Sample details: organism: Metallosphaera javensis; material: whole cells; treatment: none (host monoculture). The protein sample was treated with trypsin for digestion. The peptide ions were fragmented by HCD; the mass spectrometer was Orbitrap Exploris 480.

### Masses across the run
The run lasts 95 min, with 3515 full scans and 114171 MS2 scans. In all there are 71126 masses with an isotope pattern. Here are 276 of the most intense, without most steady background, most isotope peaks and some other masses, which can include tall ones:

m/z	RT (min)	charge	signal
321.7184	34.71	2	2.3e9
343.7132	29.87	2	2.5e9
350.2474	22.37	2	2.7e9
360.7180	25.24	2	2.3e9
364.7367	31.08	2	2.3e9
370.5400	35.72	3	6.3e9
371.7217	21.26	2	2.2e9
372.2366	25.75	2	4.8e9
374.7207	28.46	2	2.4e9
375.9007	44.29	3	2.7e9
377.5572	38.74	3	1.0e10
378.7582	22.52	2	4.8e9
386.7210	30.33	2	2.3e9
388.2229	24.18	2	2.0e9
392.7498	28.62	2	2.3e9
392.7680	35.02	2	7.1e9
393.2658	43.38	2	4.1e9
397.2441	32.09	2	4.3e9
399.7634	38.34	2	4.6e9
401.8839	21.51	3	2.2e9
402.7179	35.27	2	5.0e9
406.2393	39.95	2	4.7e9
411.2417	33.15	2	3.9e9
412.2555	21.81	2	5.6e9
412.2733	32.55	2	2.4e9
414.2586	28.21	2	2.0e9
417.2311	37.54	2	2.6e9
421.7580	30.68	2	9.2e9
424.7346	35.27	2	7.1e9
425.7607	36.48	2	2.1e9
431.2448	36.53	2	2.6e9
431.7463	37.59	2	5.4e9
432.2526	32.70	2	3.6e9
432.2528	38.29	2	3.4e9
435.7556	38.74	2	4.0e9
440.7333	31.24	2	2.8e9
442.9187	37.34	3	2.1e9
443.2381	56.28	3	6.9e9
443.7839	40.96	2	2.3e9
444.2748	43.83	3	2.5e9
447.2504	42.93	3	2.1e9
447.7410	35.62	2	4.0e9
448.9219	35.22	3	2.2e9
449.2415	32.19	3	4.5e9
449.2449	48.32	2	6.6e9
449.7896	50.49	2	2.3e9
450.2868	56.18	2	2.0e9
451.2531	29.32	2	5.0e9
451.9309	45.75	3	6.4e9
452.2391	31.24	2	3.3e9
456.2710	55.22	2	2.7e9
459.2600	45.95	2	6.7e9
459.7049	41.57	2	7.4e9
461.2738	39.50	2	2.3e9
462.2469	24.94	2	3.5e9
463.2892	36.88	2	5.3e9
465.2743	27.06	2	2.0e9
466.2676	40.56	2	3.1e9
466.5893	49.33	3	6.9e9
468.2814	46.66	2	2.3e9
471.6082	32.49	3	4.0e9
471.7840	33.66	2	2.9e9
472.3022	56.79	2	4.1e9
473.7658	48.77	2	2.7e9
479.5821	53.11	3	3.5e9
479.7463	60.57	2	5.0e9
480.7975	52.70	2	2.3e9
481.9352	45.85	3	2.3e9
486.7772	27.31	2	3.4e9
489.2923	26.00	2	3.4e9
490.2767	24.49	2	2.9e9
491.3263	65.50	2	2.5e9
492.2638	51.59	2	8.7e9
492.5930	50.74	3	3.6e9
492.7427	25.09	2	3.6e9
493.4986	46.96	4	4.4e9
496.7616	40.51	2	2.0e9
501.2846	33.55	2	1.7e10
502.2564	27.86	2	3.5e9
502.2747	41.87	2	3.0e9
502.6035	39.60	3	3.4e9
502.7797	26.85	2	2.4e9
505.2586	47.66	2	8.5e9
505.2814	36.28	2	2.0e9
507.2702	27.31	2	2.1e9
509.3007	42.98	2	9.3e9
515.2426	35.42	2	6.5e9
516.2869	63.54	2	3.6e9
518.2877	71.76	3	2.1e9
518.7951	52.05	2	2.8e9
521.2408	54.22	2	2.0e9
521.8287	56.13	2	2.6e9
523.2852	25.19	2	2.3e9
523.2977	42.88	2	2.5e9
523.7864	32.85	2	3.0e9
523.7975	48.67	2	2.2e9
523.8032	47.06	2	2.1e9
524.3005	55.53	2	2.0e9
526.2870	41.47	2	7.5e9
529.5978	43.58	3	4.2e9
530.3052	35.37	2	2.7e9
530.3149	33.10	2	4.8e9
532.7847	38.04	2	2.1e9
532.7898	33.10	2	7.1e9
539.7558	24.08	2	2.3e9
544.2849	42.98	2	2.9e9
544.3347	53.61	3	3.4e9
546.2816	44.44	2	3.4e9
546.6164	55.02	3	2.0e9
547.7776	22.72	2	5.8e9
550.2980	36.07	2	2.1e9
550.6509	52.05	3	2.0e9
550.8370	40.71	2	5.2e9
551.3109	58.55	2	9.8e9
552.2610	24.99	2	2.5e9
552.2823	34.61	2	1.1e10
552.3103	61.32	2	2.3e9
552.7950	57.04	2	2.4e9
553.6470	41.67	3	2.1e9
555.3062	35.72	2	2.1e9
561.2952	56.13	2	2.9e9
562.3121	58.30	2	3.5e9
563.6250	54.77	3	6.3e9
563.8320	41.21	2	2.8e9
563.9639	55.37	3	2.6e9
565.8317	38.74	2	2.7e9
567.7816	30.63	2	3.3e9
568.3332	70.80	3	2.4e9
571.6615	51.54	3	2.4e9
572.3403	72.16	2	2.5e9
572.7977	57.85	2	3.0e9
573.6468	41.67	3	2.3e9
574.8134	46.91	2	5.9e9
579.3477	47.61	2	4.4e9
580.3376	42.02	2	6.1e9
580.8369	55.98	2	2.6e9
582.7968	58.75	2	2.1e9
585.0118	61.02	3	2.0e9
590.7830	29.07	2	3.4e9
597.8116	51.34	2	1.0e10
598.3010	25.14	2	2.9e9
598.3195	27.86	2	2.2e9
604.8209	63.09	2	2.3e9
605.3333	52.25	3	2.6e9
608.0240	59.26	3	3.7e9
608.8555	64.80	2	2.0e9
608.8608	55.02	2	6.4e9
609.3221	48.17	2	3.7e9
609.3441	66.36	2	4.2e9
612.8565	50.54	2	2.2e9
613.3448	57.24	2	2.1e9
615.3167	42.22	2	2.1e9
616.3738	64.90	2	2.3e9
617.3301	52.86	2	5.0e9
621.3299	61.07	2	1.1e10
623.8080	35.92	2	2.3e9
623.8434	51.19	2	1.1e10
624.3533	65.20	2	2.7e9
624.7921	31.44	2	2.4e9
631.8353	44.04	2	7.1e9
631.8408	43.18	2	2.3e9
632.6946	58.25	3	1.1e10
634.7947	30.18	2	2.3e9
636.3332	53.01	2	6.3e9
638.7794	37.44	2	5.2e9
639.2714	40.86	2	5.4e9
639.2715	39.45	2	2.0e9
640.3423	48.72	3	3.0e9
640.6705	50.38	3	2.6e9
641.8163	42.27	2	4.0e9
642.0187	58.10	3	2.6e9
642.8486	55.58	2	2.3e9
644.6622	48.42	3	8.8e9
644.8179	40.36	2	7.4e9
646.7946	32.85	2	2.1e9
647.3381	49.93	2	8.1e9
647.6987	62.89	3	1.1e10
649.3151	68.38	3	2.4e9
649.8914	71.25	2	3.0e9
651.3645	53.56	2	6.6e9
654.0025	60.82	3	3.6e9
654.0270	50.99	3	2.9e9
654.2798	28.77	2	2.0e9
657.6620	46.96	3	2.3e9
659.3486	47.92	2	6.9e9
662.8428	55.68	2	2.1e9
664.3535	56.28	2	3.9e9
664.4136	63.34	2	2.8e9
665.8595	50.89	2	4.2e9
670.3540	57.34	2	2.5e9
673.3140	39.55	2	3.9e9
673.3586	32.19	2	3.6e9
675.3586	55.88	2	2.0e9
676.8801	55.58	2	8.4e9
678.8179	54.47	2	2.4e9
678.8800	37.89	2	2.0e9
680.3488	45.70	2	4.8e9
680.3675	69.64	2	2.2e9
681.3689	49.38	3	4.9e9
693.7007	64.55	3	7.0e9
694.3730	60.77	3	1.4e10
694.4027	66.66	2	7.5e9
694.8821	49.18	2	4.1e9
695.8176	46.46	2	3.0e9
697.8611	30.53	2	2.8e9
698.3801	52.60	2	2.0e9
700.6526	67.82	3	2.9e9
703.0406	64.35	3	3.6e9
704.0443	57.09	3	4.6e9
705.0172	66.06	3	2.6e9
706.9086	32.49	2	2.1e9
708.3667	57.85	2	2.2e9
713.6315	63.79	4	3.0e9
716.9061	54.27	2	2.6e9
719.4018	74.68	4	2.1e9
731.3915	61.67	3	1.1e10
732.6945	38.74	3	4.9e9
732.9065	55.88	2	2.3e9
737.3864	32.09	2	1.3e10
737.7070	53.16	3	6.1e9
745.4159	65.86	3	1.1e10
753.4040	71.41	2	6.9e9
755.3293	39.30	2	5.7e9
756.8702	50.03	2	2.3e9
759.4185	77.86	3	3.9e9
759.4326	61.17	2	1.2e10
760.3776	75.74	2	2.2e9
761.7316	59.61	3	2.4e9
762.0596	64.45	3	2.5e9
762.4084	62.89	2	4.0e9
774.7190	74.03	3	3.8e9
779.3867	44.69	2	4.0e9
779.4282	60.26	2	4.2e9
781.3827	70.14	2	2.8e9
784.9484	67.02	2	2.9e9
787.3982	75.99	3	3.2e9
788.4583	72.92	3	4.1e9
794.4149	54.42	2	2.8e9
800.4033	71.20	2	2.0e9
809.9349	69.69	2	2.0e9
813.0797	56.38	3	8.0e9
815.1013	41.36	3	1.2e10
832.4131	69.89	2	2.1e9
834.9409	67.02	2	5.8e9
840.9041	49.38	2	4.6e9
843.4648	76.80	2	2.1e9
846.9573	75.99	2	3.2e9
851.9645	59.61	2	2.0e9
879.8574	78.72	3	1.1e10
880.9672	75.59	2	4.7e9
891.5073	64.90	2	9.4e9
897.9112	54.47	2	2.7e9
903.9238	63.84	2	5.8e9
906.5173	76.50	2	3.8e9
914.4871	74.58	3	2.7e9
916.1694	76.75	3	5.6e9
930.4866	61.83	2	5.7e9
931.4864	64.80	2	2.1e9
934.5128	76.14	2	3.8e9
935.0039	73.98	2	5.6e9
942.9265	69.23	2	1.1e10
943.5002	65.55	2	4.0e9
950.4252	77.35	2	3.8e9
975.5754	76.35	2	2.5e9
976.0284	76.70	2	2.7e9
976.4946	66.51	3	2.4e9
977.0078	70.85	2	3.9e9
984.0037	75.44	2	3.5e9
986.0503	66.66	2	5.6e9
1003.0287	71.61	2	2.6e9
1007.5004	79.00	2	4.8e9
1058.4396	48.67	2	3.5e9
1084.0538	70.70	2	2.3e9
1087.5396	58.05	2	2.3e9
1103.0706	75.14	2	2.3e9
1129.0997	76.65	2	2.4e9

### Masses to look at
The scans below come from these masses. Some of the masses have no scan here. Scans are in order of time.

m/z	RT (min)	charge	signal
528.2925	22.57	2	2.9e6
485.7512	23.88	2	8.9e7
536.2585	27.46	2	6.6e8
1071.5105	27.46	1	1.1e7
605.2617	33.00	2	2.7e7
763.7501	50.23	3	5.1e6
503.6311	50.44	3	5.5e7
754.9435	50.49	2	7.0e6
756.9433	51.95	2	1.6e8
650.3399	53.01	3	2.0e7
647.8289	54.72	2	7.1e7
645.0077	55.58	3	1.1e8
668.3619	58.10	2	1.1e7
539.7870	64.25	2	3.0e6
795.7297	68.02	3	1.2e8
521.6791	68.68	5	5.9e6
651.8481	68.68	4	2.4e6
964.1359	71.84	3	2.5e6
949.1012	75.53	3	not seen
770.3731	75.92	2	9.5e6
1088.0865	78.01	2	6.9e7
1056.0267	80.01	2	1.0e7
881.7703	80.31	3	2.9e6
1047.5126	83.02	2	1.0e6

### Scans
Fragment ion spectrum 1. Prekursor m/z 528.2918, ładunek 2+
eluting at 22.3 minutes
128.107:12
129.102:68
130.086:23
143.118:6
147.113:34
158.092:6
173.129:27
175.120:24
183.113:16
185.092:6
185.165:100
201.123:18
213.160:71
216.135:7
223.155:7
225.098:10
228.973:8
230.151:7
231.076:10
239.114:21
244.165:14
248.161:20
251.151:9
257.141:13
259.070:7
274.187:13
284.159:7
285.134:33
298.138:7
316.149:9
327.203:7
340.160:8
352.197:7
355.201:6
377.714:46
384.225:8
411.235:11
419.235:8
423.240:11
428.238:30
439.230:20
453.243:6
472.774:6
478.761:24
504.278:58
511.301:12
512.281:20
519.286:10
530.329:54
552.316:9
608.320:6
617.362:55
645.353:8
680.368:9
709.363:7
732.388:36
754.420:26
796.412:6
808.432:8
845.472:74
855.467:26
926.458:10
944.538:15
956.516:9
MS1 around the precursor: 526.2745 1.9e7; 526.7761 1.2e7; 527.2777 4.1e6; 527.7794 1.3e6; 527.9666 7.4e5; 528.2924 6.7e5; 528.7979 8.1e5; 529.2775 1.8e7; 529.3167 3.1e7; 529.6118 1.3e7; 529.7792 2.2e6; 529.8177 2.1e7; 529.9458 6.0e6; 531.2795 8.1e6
Peak annotations:
129.102 y1-H2O
130.086 y1-NH3
147.113 y1
173.129 a2
183.113 b2-H2O
201.123 b2
230.151 y2-H2O
248.161 y2
284.159 b3-H2O
340.160 int. TTH
352.197 int. THI
377.714 y7^2+
411.235 a4
419.235 y8-H2O^2+
428.238 y8^2+
439.230 b4
453.243 int. TTHI
478.761 y9^2+
504.278 y5
519.286 prec-H2O^2+
552.316 b5
617.362 y6
680.368 b7
754.420 y7
808.432 b8
855.467 y8
956.516 y9
Best match: VTTHIGAQTK [90%]

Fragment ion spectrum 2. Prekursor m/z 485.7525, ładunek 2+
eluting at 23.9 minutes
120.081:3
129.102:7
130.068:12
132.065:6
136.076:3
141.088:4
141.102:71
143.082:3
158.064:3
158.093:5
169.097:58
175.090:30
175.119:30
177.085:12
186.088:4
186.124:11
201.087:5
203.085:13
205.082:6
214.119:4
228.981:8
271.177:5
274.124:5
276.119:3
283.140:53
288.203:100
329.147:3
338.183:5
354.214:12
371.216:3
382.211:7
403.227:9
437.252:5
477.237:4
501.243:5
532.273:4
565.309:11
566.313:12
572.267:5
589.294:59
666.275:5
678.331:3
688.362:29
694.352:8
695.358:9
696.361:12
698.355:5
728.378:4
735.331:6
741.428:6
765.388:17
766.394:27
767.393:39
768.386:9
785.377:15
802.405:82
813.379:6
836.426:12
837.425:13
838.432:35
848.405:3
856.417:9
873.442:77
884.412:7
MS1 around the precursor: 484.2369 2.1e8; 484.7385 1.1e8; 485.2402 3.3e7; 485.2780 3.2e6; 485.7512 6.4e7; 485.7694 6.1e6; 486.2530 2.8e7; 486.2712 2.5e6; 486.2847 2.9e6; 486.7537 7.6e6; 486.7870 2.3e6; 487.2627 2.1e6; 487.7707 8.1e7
Peak annotations:
141.102 a2
158.093 y1-NH3
169.097 b2
175.119 y1
186.088 int. AN
186.124 int. NV-CO
214.119 int. NV
271.177 y2-NH3
283.140 b3
288.203 y2
354.214 a4
382.211 b4
403.227 y3
477.237 prec-NH3^2+
532.273 y4
572.267 y5-NH3
589.294 y5
666.275 b7-NH3
688.362 y6
785.377 y7-NH3
802.405 y7
856.417 y8-NH3
873.442 y8
Best match: PANVGEDLR [99%]

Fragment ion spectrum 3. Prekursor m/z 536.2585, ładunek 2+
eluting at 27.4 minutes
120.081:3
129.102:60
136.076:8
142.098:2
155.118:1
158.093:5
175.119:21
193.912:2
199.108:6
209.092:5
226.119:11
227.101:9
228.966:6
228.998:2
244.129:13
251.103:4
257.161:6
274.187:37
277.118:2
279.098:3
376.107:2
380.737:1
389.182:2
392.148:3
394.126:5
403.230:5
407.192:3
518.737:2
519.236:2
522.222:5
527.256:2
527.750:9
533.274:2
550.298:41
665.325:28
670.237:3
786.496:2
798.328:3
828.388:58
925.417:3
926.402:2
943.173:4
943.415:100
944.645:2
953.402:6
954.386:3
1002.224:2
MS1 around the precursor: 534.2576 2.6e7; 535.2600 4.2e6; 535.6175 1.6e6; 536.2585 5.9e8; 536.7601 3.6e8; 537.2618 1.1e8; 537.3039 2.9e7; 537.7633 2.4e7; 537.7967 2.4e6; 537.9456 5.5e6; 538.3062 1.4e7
Peak annotations:
120.081 Imm-F
136.076 Imm-Y
158.093 y1-NH3
175.119 y1
226.119 b2-H2O
227.101 b2-NH3
244.129 b2
251.103 int. DY-CO
257.161 y2-NH3
274.187 y2
277.118 int. FE
279.098 int. DY
389.182 b3-H2O
394.126 int. DYD
403.230 y3
407.192 b3
522.222 b4
527.256 prec-H2O^2+
527.750 prec-NH3^2+
533.274 y4-NH3
550.298 y4
665.325 y5
798.328 b6
828.388 y6
943.415 y7
Best match: KDYDFEVR [99%]

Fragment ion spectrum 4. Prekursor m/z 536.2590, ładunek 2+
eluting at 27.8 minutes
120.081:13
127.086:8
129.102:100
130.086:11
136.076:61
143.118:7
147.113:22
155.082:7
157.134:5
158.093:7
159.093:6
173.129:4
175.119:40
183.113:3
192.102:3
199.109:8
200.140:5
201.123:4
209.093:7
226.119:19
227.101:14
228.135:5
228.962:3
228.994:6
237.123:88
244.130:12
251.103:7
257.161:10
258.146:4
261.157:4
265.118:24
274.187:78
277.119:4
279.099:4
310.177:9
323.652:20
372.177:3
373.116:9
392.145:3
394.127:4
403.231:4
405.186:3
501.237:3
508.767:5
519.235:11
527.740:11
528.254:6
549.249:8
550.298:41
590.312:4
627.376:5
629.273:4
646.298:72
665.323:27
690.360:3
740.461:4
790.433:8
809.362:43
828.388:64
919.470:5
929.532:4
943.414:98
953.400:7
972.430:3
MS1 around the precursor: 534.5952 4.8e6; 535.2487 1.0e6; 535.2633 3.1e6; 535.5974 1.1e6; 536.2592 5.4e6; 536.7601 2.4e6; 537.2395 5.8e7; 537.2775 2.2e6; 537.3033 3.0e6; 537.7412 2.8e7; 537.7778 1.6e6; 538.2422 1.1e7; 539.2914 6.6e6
Same precursor as scan 3 and at about the same time. Recurring here: scan 3's b2, y1, y2, y3, y4, y5, y6 and y7.
Peak annotations:
120.081 Imm-F
136.076 Imm-Y
158.093 y1-NH3
175.119 y1
226.119 b2-H2O
227.101 b2-NH3
244.130 b2
251.103 int. DY-CO
257.161 y2-NH3
274.187 y2
277.119 int. FE
279.099 int. DY
392.145 int. DFE
394.127 int. DYD
403.231 y3
527.740 prec-NH3^2+
550.298 y4
665.323 y5
828.388 y6
943.414 y7
Best match: KDYDFEVR [99%]
Probable co-eluting peptide: TYYPC[Carbamidomethyl]DVR [z=2] - b2 265.118, y4 549.249, y5 646.298, y6 809.362, y7 972.430

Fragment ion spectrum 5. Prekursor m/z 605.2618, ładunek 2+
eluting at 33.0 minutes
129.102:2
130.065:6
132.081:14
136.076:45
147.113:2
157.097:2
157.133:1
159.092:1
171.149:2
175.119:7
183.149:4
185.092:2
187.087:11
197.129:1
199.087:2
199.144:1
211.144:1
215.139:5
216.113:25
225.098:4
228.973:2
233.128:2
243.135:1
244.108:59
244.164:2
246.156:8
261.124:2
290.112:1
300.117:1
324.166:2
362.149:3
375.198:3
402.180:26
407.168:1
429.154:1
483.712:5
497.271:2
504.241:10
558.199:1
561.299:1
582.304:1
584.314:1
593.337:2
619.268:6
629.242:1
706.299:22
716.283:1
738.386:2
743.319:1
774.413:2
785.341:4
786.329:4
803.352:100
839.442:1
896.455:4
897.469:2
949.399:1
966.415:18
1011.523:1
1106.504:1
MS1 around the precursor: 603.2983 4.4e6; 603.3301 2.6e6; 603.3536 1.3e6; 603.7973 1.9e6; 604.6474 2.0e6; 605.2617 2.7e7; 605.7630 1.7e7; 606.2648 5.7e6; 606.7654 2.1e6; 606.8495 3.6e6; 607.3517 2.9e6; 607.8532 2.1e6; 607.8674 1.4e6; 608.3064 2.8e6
Peak annotations:
136.076 Imm-Y
157.097 int. PS-CO
159.092 Imm-W
175.119 y1
185.092 int. PS
216.113 a2
233.128 int. YP-CO
244.108 b2
246.156 y2
261.124 int. YP
300.117 int. PSD
375.198 y3
402.180 y7^2+
407.168 b3
483.712 y8^2+
504.241 y4
619.268 y5
629.242 int. PSDEEA
706.299 y6
785.341 y7-H2O
786.329 y7-NH3
803.352 y7
966.415 y8
Best match: GWYPSDEEAR [99%]

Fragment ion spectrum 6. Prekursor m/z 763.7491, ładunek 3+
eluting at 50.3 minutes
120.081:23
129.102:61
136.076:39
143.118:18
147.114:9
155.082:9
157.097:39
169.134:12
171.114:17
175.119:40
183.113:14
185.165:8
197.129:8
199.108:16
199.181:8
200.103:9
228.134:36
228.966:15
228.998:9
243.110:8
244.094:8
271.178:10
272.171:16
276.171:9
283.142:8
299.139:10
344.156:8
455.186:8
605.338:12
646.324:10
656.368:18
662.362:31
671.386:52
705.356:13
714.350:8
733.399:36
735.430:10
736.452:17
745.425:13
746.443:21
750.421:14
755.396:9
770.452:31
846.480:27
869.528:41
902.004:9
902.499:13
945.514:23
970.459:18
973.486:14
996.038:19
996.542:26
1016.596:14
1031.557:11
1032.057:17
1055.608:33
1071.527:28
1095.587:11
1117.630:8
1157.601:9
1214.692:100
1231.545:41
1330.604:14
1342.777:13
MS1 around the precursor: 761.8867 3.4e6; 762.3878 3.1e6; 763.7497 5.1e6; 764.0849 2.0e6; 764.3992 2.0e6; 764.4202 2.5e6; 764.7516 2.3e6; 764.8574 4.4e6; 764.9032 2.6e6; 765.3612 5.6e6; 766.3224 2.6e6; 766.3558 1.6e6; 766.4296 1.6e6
Peak annotations:
120.081 Imm-F
129.102 a2
136.076 Imm-Y
143.118 int. GI-CO
155.082 int. GP
157.097 b2
171.114 int. GI
175.119 y1
199.108 int. PT
200.103 int. QA
228.134 b3
243.110 int. GGQ
276.171 int. FK
605.338 y5
662.362 y6
733.399 y7
745.425 y14^2+
846.480 y8
902.004 y18^2+
902.499 y18^2+ M+1
945.514 y19^2+
996.038 y20^2+
996.542 y20^2+ M+1
1016.596 y10
1031.557 y21^2+
1032.057 y21^2+ M+1
1095.587 y23^2+
1117.630 y11
1214.692 y12
1342.777 y13
Best match: VGAATSGGQAFKPTGILAGPYAVR [99%]

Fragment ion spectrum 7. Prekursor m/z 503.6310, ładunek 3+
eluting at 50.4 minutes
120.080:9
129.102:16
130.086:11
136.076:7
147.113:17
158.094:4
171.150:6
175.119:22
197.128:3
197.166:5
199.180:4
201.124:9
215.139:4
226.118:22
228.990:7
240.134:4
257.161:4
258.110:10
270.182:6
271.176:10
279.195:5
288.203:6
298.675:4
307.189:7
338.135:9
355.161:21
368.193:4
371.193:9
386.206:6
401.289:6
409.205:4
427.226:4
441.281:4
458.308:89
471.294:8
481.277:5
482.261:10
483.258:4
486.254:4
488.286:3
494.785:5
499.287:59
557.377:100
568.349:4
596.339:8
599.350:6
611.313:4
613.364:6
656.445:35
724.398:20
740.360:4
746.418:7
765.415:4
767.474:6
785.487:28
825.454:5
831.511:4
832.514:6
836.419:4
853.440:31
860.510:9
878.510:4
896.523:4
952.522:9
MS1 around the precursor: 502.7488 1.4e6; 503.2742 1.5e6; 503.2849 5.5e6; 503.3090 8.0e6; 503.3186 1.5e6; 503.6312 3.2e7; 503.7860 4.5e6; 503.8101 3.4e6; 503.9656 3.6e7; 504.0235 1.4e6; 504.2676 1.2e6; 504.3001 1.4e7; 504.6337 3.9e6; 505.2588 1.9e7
Peak annotations:
120.080 b2-H2O^2+
158.094 y1-NH3
175.119 y1
226.118 int. PQ
240.134 b2-NH3
257.161 b2
258.110 int. QE
270.182 int. VGL
271.176 y2-NH3
279.195 y5^2+
288.203 y2
298.675 b5^2+
355.161 int. PQE
368.193 b3-H2O
371.193 int. QEI
386.206 b3
401.289 y3
427.226 b7^2+
441.281 y4-NH3
458.308 y4
471.294 a4
481.277 b4-H2O
482.261 b4-NH3
499.287 b4
557.377 y5
568.349 a5
596.339 b5
656.445 y6
724.398 b6
767.474 y7-H2O
785.487 y7
836.419 b7-NH3
853.440 b7
896.523 y8-NH3
Best match: KQEIPQEVVGLLR [99%]

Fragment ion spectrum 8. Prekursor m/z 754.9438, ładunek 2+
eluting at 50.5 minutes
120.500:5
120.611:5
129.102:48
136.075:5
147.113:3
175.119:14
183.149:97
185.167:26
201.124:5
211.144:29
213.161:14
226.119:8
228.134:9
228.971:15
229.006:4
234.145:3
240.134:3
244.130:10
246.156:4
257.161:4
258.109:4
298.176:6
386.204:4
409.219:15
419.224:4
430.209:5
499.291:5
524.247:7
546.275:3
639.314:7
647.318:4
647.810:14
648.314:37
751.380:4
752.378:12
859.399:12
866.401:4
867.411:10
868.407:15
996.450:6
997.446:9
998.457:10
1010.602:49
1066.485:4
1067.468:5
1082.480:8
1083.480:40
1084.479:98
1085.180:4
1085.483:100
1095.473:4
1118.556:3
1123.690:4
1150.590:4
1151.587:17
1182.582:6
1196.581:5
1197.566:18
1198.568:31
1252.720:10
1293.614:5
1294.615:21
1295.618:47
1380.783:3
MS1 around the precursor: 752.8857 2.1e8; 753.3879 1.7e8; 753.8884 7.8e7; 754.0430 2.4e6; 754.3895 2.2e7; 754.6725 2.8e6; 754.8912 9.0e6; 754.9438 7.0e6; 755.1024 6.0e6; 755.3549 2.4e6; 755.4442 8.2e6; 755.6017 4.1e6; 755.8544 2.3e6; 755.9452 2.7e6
Same neutral mass as scan 7, in a different charge state and at about the same time. The peaks in common include that scan's b2, b3, b4 and y1.
Peak annotations:
175.119 y1
240.134 b2-NH3
257.161 b2
386.204 b3
499.291 b4
1010.602 y9
1123.690 y10
1252.720 y11
1380.783 y12
Best match: KQEIPQEVVGLLR [90%]

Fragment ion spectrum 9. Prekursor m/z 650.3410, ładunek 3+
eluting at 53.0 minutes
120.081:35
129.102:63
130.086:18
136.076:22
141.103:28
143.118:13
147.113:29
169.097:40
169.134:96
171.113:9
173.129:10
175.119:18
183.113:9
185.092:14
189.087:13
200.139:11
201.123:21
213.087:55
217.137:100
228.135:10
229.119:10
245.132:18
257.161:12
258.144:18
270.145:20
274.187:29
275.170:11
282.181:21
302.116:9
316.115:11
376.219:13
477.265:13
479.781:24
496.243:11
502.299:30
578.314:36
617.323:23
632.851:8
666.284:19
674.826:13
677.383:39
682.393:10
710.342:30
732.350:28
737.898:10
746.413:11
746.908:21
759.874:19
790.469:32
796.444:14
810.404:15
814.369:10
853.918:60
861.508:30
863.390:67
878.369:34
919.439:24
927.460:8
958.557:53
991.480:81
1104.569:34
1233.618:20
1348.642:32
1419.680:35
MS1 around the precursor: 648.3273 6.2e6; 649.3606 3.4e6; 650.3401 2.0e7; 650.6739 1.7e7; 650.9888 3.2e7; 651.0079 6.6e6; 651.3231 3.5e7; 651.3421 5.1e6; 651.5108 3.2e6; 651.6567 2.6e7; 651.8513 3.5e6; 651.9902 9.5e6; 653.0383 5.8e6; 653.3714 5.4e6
Peak annotations:
120.081 Imm-F
129.102 y1-H2O
130.086 y1-NH3
147.113 y1
257.161 y2-H2O
258.144 y2-NH3
275.170 y2
282.181 int. LPA
376.219 y3
477.265 y4
479.781 y9^2+
578.314 y5
666.284 b5
677.383 y6
790.469 y7
814.369 b7-CH4SO
861.508 y8
878.369 b7
927.460 b8-CH4SO
958.557 y9
Best match: M[Oxidation]KENFPDLPALVTTTQK [99%]
Probable co-eluting peptide: IMSTVADELKMDDVEVR [z=3] - y1 175.119, b2 245.132, y2 274.187, y4 502.299, y5 617.323, y6 732.350, y7 863.390, y9 1104.569, y10 1233.618, y11 1348.642, y12 1419.680

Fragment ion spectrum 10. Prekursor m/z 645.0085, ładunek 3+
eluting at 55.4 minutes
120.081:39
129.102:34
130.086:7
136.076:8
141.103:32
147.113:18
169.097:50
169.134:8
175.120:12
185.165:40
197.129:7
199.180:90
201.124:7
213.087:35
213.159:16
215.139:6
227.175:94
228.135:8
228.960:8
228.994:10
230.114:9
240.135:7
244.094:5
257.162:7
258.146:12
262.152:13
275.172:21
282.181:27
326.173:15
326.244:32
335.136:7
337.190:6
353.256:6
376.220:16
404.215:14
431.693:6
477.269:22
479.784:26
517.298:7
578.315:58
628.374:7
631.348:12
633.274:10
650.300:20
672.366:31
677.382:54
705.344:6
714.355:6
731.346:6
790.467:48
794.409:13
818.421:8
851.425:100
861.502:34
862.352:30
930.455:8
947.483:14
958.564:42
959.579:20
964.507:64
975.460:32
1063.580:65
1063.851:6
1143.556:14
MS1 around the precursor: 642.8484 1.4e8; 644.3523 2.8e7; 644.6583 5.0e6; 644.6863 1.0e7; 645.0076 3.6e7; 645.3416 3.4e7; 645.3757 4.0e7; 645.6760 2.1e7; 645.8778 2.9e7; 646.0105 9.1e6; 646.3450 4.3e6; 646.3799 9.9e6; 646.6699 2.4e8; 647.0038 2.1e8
Against scan 9, the neutral mass is about 16.00 Da lighter. Shared peaks include scan 9's y3, y4, y5, y6, y7, y8, y9 and y9^2+. Shifted by that mass: scan 9's b5 to 650.300.
Peak annotations:
120.081 Imm-F
129.102 y1-H2O
130.086 y1-NH3
147.113 y1
257.162 y2-H2O
258.146 y2-NH3
275.172 y2
282.181 int. LPA
326.173 int. PDL
376.220 y3
431.693 b7^2+
477.269 y4
479.784 y9^2+
578.315 y5
633.274 b5-NH3
650.300 b5
677.382 y6
790.467 y7
861.502 y8
958.564 y9
975.460 b8
1143.556 b10
Best match: MKENFPDLPALVTTTQK [99%]

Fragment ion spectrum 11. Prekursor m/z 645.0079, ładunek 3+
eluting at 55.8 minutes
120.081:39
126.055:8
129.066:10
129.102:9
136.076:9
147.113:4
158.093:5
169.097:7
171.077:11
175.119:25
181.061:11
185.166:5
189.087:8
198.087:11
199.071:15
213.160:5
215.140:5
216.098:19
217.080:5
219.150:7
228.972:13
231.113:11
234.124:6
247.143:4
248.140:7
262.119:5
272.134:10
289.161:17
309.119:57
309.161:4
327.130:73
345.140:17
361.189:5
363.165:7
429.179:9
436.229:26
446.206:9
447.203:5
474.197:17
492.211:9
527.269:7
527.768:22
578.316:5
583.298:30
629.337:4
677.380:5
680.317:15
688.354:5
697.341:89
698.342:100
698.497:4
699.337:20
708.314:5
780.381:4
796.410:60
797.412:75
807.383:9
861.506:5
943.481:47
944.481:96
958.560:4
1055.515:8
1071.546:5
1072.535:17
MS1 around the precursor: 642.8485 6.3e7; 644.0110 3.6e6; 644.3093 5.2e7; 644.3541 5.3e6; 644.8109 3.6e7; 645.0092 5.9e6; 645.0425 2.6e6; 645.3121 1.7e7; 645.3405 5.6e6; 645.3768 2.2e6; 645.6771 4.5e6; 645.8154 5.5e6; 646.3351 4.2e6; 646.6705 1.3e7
Same precursor as scan 10 and at about the same time. Shared peaks include that scan's y1, y5, y6, y8 and y9.
Peak annotations:
120.081 Imm-F
129.102 y1-H2O
147.113 y1
361.189 a3
578.316 y5
677.380 y6
861.506 y8
958.560 y9
Best match: MKENFPDLPALVTTTQK [90%]

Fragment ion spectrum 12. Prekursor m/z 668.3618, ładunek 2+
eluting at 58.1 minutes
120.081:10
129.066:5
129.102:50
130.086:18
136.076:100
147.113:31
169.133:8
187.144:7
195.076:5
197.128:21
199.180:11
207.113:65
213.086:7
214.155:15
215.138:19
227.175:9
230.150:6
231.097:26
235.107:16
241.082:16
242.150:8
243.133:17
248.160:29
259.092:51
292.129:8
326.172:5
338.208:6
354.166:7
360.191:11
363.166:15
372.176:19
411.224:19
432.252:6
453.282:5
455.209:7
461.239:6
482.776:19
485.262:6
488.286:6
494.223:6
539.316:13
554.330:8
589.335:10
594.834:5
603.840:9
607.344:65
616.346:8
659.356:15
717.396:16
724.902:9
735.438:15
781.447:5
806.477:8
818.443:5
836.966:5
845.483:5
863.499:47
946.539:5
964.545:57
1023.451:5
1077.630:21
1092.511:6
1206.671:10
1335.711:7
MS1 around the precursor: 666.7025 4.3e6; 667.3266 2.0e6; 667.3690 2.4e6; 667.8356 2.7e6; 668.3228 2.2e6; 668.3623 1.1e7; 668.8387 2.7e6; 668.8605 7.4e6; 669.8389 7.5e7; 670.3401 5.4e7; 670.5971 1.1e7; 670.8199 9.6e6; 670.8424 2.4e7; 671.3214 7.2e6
Peak annotations:
129.066 int. GA
129.102 y1-H2O
130.086 y1-NH3
136.076 Imm-Y
147.113 y1
169.133 int. PV-CO
187.144 int. LT-CO
197.128 int. PV
215.138 int. LT
230.150 y2-H2O
231.097 a2
241.082 b2-H2O
243.133 int. EL
248.160 y2
259.092 b2
354.166 b3-H2O
360.191 int. PVY
372.176 b3
411.224 y3
432.252 y8^2+
455.209 b4-H2O
461.239 int. PVYT
482.776 y9^2+
488.286 int. KPVY
539.316 y10^2+
589.335 y5-H2O
594.834 y11-H2O^2+
603.840 y11^2+
607.344 y5
659.356 prec-H2O^2+
735.438 y6
806.477 y7
845.483 y8-H2O
863.499 y8
946.539 y9-H2O
964.545 y9
1077.630 y10
1206.671 y11
1335.711 prec
Best match: EELTGAKPVYTK [99%]

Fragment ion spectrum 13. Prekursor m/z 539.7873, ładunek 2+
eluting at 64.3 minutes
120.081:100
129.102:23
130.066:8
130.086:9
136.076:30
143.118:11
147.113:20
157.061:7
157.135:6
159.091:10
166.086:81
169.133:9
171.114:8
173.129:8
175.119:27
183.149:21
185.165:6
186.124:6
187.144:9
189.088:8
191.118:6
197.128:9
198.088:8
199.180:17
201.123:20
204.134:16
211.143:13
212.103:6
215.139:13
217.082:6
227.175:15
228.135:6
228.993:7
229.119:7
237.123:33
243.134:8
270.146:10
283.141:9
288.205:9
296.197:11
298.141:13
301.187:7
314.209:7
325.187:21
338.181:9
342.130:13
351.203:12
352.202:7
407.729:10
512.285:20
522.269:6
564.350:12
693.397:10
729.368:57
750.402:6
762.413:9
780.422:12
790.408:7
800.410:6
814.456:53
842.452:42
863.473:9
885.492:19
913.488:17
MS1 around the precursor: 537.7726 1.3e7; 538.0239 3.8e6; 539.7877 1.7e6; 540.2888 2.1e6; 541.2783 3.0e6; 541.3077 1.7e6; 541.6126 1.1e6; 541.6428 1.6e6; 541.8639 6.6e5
Peak annotations:
120.081 Imm-F
159.091 Imm-W
166.086 y1
187.144 a2
197.128 b2-H2O
215.139 b2
237.123 y2
729.368 b6
814.456 a7
842.452 b7
885.492 a8
913.488 b8
Best match: TLRDWGIAF [95%]

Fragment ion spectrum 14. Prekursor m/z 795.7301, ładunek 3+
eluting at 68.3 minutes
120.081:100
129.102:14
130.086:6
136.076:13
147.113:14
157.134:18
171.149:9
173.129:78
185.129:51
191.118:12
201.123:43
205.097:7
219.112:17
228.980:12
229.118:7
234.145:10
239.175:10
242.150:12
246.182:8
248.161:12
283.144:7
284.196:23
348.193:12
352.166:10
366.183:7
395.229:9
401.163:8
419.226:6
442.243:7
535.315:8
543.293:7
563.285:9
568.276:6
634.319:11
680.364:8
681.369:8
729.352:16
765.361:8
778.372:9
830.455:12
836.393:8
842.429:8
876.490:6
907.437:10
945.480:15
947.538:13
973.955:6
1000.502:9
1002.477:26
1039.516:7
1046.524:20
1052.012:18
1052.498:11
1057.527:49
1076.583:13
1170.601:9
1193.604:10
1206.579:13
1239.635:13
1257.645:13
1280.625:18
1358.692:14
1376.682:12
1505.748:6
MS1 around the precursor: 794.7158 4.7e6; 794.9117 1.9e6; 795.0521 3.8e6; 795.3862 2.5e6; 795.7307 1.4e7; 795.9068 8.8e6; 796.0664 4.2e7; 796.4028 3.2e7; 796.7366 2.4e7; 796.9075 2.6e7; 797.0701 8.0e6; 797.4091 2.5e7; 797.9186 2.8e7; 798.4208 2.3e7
Peak annotations:
120.081 Imm-F
129.102 y1-H2O
130.086 y1-NH3
147.113 y1
173.129 a2
191.118 int. FA-CO
201.123 b2
219.112 int. FA
234.145 y2
348.193 b3
366.183 int. FAF
419.226 b4
442.243 y4
543.293 y5
729.352 y7
842.429 y8
1000.502 y10
1039.516 y11-H2O
1057.527 y11
1170.601 y12
1239.635 y13-H2O
1257.645 y13
1358.692 y14
1505.748 y15
Best match: TVFAFAQDFTSIGGTLGETHASK [99%]
Probable co-eluting peptide: IAVVGSGTMGHGIAEVAAMAGMEVK [z=3] - b2 185.129, y2 246.182, b3 284.196, y5 563.285, y6 634.319, y7 765.361, y9 907.437, y12 1206.579, y14 1376.682

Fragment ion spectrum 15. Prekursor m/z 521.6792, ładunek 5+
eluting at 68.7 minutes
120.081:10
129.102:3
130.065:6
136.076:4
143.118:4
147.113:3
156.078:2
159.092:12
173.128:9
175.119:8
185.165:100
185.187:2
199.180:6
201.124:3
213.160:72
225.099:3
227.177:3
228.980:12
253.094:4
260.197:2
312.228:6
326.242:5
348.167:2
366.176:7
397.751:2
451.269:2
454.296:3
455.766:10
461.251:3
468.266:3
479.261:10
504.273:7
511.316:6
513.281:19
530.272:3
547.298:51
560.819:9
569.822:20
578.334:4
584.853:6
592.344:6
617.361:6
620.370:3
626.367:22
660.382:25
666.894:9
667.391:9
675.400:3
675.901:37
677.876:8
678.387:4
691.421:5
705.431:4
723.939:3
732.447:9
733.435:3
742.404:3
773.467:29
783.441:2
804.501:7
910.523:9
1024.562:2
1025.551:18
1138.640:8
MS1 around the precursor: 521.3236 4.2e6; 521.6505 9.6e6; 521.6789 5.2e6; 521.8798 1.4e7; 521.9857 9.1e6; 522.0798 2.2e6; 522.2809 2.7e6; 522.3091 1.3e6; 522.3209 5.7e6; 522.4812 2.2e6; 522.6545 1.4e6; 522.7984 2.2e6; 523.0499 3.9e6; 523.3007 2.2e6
Peak annotations:
120.081 Imm-F
129.102 y1-H2O
147.113 y1
159.092 Imm-W
173.128 a2
201.124 b2
397.751 y7^2+
454.296 y8^2+
511.316 y9^2+
547.298 b5-H2O
584.853 y10^2+
620.370 y11^2+
677.876 y12^2+
742.404 y13^2+
Best match: TVNIHALDAWEDAFNLALR[Methyl]HGVK [25%]; else TVNIHALDAWEDAFNLALRHGVK[Methyl] [5%]

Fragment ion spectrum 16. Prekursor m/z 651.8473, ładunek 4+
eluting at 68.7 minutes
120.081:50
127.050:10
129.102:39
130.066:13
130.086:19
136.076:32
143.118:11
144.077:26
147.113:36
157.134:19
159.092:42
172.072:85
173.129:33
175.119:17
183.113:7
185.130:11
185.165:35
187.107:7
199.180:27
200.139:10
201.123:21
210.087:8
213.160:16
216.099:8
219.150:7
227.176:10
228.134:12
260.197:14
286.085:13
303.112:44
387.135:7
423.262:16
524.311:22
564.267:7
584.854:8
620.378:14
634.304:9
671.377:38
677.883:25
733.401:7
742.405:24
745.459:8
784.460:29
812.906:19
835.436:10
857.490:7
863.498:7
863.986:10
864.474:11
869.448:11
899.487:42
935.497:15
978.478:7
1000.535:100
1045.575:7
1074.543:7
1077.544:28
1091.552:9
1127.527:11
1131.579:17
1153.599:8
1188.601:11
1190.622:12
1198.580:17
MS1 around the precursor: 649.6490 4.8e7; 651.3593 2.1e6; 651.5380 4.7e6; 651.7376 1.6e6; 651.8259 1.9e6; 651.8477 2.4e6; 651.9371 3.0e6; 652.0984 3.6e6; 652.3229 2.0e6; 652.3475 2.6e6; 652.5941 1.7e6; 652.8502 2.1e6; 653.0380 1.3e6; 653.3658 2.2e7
Peak annotations:
120.081 Imm-F
129.102 y1-H2O
130.086 y1-NH3
147.113 y1
159.092 Imm-W
173.129 a2
183.113 b2-H2O
201.123 b2
584.854 y10^2+
620.378 y11^2+
677.883 y12^2+
733.401 y13-H2O^2+
742.405 y13^2+
835.436 y14^2+
935.497 b9
1074.543 b19-NH3^2+
Best match: TVNIHALDAWEDAFNLALR[Methyl]HGVK [30%]

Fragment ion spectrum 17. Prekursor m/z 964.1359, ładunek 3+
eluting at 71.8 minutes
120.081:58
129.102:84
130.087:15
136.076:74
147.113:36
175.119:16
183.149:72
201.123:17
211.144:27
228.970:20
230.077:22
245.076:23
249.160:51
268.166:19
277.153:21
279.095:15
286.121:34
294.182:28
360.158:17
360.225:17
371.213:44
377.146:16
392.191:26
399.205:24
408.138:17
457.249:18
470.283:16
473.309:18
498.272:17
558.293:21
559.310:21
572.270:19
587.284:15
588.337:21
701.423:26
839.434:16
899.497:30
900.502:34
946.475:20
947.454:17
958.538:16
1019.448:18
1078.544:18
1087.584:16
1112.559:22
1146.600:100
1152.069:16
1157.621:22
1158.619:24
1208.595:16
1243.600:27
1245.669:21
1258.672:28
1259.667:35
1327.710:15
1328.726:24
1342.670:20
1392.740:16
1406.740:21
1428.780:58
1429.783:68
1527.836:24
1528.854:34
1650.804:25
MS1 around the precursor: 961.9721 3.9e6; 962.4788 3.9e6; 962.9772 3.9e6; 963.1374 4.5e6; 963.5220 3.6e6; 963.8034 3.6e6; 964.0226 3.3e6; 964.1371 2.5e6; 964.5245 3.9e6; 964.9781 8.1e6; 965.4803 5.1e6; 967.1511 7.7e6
Peak annotations:
120.081 Imm-F
129.102 y1-H2O
130.087 y1-NH3
147.113 y1
587.284 b6
1078.544 b20^2+
1152.069 y21^2+
1208.595 y22^2+
Best match: SAPSMIFIDEIDAIAPNRDVTNGEADK selected as M+1 [60%]

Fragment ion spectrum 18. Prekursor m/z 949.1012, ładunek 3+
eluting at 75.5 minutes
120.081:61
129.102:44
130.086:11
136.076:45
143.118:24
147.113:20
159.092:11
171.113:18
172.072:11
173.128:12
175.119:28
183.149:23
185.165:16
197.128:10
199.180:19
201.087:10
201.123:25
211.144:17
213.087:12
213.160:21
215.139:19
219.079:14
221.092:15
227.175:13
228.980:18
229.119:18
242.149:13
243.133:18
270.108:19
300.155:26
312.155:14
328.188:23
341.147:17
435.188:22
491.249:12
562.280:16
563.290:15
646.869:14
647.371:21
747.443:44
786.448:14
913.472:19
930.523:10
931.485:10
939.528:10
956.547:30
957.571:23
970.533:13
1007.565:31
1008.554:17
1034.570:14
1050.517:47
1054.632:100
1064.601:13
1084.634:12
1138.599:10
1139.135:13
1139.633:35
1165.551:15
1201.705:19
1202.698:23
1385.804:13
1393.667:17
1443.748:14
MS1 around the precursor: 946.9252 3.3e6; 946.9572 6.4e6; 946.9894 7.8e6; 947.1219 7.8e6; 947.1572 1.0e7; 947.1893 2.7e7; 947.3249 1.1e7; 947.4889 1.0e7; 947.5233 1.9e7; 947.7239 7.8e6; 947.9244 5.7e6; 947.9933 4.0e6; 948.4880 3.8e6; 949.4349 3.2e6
Peak annotations:
120.081 Imm-F
136.076 Imm-Y
143.118 a2
171.113 b2
175.119 y1
242.149 b3
300.155 int. VAE
328.188 int. VDI
1050.517 y8
1165.551 y9
1393.667 y11
Best match: AVAEM[Oxidation]GEEDGFVTVDIDPMSYFHLR selected as M+1 [80%]

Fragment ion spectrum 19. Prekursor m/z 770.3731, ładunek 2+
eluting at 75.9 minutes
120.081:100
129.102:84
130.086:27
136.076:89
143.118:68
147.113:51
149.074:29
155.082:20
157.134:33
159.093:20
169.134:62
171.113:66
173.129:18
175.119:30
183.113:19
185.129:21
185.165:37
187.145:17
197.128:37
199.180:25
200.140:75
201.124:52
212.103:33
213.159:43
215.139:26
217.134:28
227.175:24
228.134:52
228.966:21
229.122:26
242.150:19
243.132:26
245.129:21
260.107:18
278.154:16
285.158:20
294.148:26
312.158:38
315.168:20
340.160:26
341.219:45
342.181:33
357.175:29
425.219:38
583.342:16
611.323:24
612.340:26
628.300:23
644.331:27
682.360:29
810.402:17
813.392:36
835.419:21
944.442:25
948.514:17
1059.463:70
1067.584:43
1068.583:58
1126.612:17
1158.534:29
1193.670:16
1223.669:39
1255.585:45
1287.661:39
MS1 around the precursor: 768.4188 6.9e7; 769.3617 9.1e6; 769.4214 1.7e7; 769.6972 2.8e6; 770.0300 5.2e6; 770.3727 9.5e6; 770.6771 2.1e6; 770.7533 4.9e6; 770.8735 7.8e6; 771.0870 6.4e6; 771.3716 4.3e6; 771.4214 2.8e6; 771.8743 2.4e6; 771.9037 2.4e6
Peak annotations:
120.081 Imm-F
129.102 y1-H2O
130.086 y1-NH3
143.118 a2
147.113 y1
171.113 b2
278.154 y2
285.158 b3
312.158 int. PVD
425.219 y3
611.323 y5
628.300 y11^2+
682.360 y6
813.392 y7
944.442 y8
1059.463 y9
1158.534 y10
1255.585 y11
Best match: VANPVDMMASVFMK [99%]

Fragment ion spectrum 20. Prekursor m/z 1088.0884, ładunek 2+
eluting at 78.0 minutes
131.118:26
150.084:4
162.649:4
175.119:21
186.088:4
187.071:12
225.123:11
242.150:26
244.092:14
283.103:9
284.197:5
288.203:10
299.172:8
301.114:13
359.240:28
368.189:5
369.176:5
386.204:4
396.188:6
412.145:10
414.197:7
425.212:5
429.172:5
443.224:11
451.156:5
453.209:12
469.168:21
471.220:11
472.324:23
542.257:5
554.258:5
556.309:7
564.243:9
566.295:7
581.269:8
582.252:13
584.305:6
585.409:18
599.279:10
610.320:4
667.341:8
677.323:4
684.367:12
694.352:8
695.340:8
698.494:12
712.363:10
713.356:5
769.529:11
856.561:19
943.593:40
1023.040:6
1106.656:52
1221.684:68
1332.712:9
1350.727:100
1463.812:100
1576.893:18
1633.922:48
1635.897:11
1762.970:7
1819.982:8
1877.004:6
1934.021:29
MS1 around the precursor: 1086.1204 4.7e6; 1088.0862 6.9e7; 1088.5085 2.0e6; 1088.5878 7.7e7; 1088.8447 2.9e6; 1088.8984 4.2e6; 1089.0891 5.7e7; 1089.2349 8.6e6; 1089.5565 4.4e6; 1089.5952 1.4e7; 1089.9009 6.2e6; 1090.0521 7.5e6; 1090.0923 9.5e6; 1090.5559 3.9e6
Peak annotations:
175.119 y1
186.088 int. QG
187.071 int. GE
225.123 b2-NH3
242.150 b2
244.092 int. GGE
284.197 int. GLL
288.203 y2
299.172 b3
301.114 int. GGGE
359.240 y3
396.188 b5-NH3
472.324 y4
542.257 b6
581.269 b7-H2O
582.252 b7-NH3
585.409 y5
599.279 b7
684.367 a8
694.352 b8-H2O
695.340 b8-NH3
698.494 y6
712.363 b8
769.529 y7
856.561 y8
943.593 y9
1023.040 y20-NH3^2+
1106.656 y10
1221.684 y11
1332.712 y12-H2O
1350.727 y12
1463.812 y13
1576.893 y14
1633.922 y15
1762.970 y16
1819.982 y17
1877.004 y18
1934.021 y19
Best match: LQGGGEGLLEDYSSALLLALR [99%]

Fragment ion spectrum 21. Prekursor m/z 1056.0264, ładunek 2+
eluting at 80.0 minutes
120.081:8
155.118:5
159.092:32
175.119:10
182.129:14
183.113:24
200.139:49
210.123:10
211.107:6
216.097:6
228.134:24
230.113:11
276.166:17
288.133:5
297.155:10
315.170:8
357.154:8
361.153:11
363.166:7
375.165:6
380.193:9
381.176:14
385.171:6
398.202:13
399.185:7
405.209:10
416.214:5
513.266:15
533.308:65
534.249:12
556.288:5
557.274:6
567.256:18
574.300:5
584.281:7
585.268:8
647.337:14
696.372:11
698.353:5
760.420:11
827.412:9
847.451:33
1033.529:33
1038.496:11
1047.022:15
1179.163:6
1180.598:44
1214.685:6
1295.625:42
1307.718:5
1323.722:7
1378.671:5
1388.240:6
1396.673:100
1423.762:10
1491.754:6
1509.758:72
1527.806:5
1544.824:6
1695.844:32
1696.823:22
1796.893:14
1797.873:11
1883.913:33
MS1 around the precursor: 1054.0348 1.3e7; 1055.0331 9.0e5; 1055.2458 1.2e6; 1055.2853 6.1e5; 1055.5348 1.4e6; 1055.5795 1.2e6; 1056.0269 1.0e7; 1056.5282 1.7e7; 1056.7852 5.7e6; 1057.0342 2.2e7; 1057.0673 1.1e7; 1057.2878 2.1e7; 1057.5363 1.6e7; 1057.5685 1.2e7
Peak annotations:
120.081 Imm-F
159.092 Imm-W
175.119 y1
200.139 a2
210.123 b2-H2O
211.107 b2-NH3
228.134 b2
276.166 y2
288.133 int. TW
297.155 b3-H2O
357.154 int. STW-H2O
375.165 int. STW
398.202 b4-H2O
399.185 b4-NH3
405.209 y3
416.214 b4
534.249 y4
584.281 b5-H2O
585.268 b5-NH3
647.337 y5
698.353 b6-NH3
760.420 y6
847.451 y7
1033.529 y8
1047.022 prec-H2O^2+
1180.598 y9
1295.625 y10
1378.671 y11-H2O
1396.673 y11
1491.754 y12-H2O
1509.758 y12
1695.844 y13
1796.893 y14
1883.913 y15
Best match: QVSTWLTDFWSLLEETR [99%]

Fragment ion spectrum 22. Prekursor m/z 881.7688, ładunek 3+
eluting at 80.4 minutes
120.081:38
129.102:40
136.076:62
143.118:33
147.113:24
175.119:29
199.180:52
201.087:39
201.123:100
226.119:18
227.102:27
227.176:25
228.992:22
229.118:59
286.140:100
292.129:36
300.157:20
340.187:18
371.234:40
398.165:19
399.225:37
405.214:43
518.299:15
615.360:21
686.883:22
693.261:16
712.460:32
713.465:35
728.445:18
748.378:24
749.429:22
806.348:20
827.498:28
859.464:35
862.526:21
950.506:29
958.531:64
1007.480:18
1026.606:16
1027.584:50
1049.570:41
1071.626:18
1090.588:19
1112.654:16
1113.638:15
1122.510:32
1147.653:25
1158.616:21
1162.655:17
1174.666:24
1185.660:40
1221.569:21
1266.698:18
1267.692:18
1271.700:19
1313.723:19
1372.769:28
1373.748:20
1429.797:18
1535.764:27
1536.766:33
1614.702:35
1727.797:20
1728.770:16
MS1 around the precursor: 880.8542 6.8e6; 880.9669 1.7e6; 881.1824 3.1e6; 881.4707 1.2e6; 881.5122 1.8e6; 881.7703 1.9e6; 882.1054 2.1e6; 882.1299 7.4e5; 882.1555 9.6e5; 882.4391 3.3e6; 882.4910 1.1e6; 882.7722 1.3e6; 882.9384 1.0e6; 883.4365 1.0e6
Peak annotations: none
Best match: unassigned

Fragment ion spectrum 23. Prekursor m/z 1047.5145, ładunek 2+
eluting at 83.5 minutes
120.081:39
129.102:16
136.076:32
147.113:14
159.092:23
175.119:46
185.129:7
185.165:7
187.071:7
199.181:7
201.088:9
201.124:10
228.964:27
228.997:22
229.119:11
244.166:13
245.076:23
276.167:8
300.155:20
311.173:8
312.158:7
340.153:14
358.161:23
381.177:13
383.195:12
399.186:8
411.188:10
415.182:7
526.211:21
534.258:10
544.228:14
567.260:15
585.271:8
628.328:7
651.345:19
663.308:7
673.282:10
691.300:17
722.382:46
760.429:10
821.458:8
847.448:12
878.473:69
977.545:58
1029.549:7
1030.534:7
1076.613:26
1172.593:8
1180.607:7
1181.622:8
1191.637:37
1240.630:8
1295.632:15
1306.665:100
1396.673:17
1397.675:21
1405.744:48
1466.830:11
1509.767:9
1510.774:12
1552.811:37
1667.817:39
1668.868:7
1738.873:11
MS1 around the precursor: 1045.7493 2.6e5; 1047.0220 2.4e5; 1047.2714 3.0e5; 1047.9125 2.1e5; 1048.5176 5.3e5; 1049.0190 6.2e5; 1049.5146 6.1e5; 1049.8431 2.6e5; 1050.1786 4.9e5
Compared with scan 21, the neutral mass is about 17.02 Da lighter. The peaks in common include that scan's y2, y4, y6, y7, y9, y10, y11 and y12. Shifted by that mass: scan 21's b4 to 399.186.
Peak annotations:
120.081 Imm-F
159.092 Imm-W
175.119 y1
276.167 y2
381.177 b4-H2O
399.186 b4
534.258 y4
567.260 b5-H2O
585.271 b5
760.429 y6
847.448 y7
1180.607 y9
1295.632 y10
1396.673 y11
1397.675 y11 M+1
1509.767 y12
1510.774 y12 M+1
Best match: [Gln->pyro-Glu]-QVSTWLTDFWSLLEETR [99%]
Probable co-eluting peptide: EDLADFVDDVVGVATFLDR [z=2] - b2 245.076, b3 358.161, b5 544.228, y5 651.345, b6 691.300, y6 722.382, y7 821.458, y8 878.473, y9 977.545, y10 1076.613, y11 1191.637, y12 1306.665, y13 1405.744, y14 1552.811, y16 1738.873

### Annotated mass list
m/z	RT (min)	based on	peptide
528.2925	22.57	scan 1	VTTHIGAQTK
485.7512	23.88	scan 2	PANVGEDLR
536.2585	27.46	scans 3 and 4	KDYDFEVR
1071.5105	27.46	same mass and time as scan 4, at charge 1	KDYDFEVR
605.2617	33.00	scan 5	GWYPSDEEAR
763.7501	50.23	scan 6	VGAATSGGQAFKPTGILAGPYAVR
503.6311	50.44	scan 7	KQEIPQEVVGLLR
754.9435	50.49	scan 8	KQEIPQEVVGLLR
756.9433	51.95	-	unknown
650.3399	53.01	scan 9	M[Oxidation]KENFPDLPALVTTTQK
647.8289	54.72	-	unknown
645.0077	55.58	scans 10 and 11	MKENFPDLPALVTTTQK
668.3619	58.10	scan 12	EELTGAKPVYTK
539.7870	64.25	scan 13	TLRDWGIAF
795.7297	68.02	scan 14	TVFAFAQDFTSIGGTLGETHASK
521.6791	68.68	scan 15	TVNIHALDAWEDAFNLALR[Methyl]HGVK (only a guess)
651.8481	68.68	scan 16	TVNIHALDAWEDAFNLALR[Methyl]HGVK (only a guess)
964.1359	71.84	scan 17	SAPSMIFIDEIDAIAPNRDVTNGEADK selected as M+1 (uncertain)
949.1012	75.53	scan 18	AVAEM[Oxidation]GEEDGFVTVDIDPMSYFHLR selected as M+1 (uncertain)
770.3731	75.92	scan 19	VANPVDMMASVFMK
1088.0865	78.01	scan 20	LQGGGEGLLEDYSSALLLALR
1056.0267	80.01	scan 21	QVSTWLTDFWSLLEETR
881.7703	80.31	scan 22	unknown
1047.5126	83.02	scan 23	[Gln->pyro-Glu]-QVSTWLTDFWSLLEETR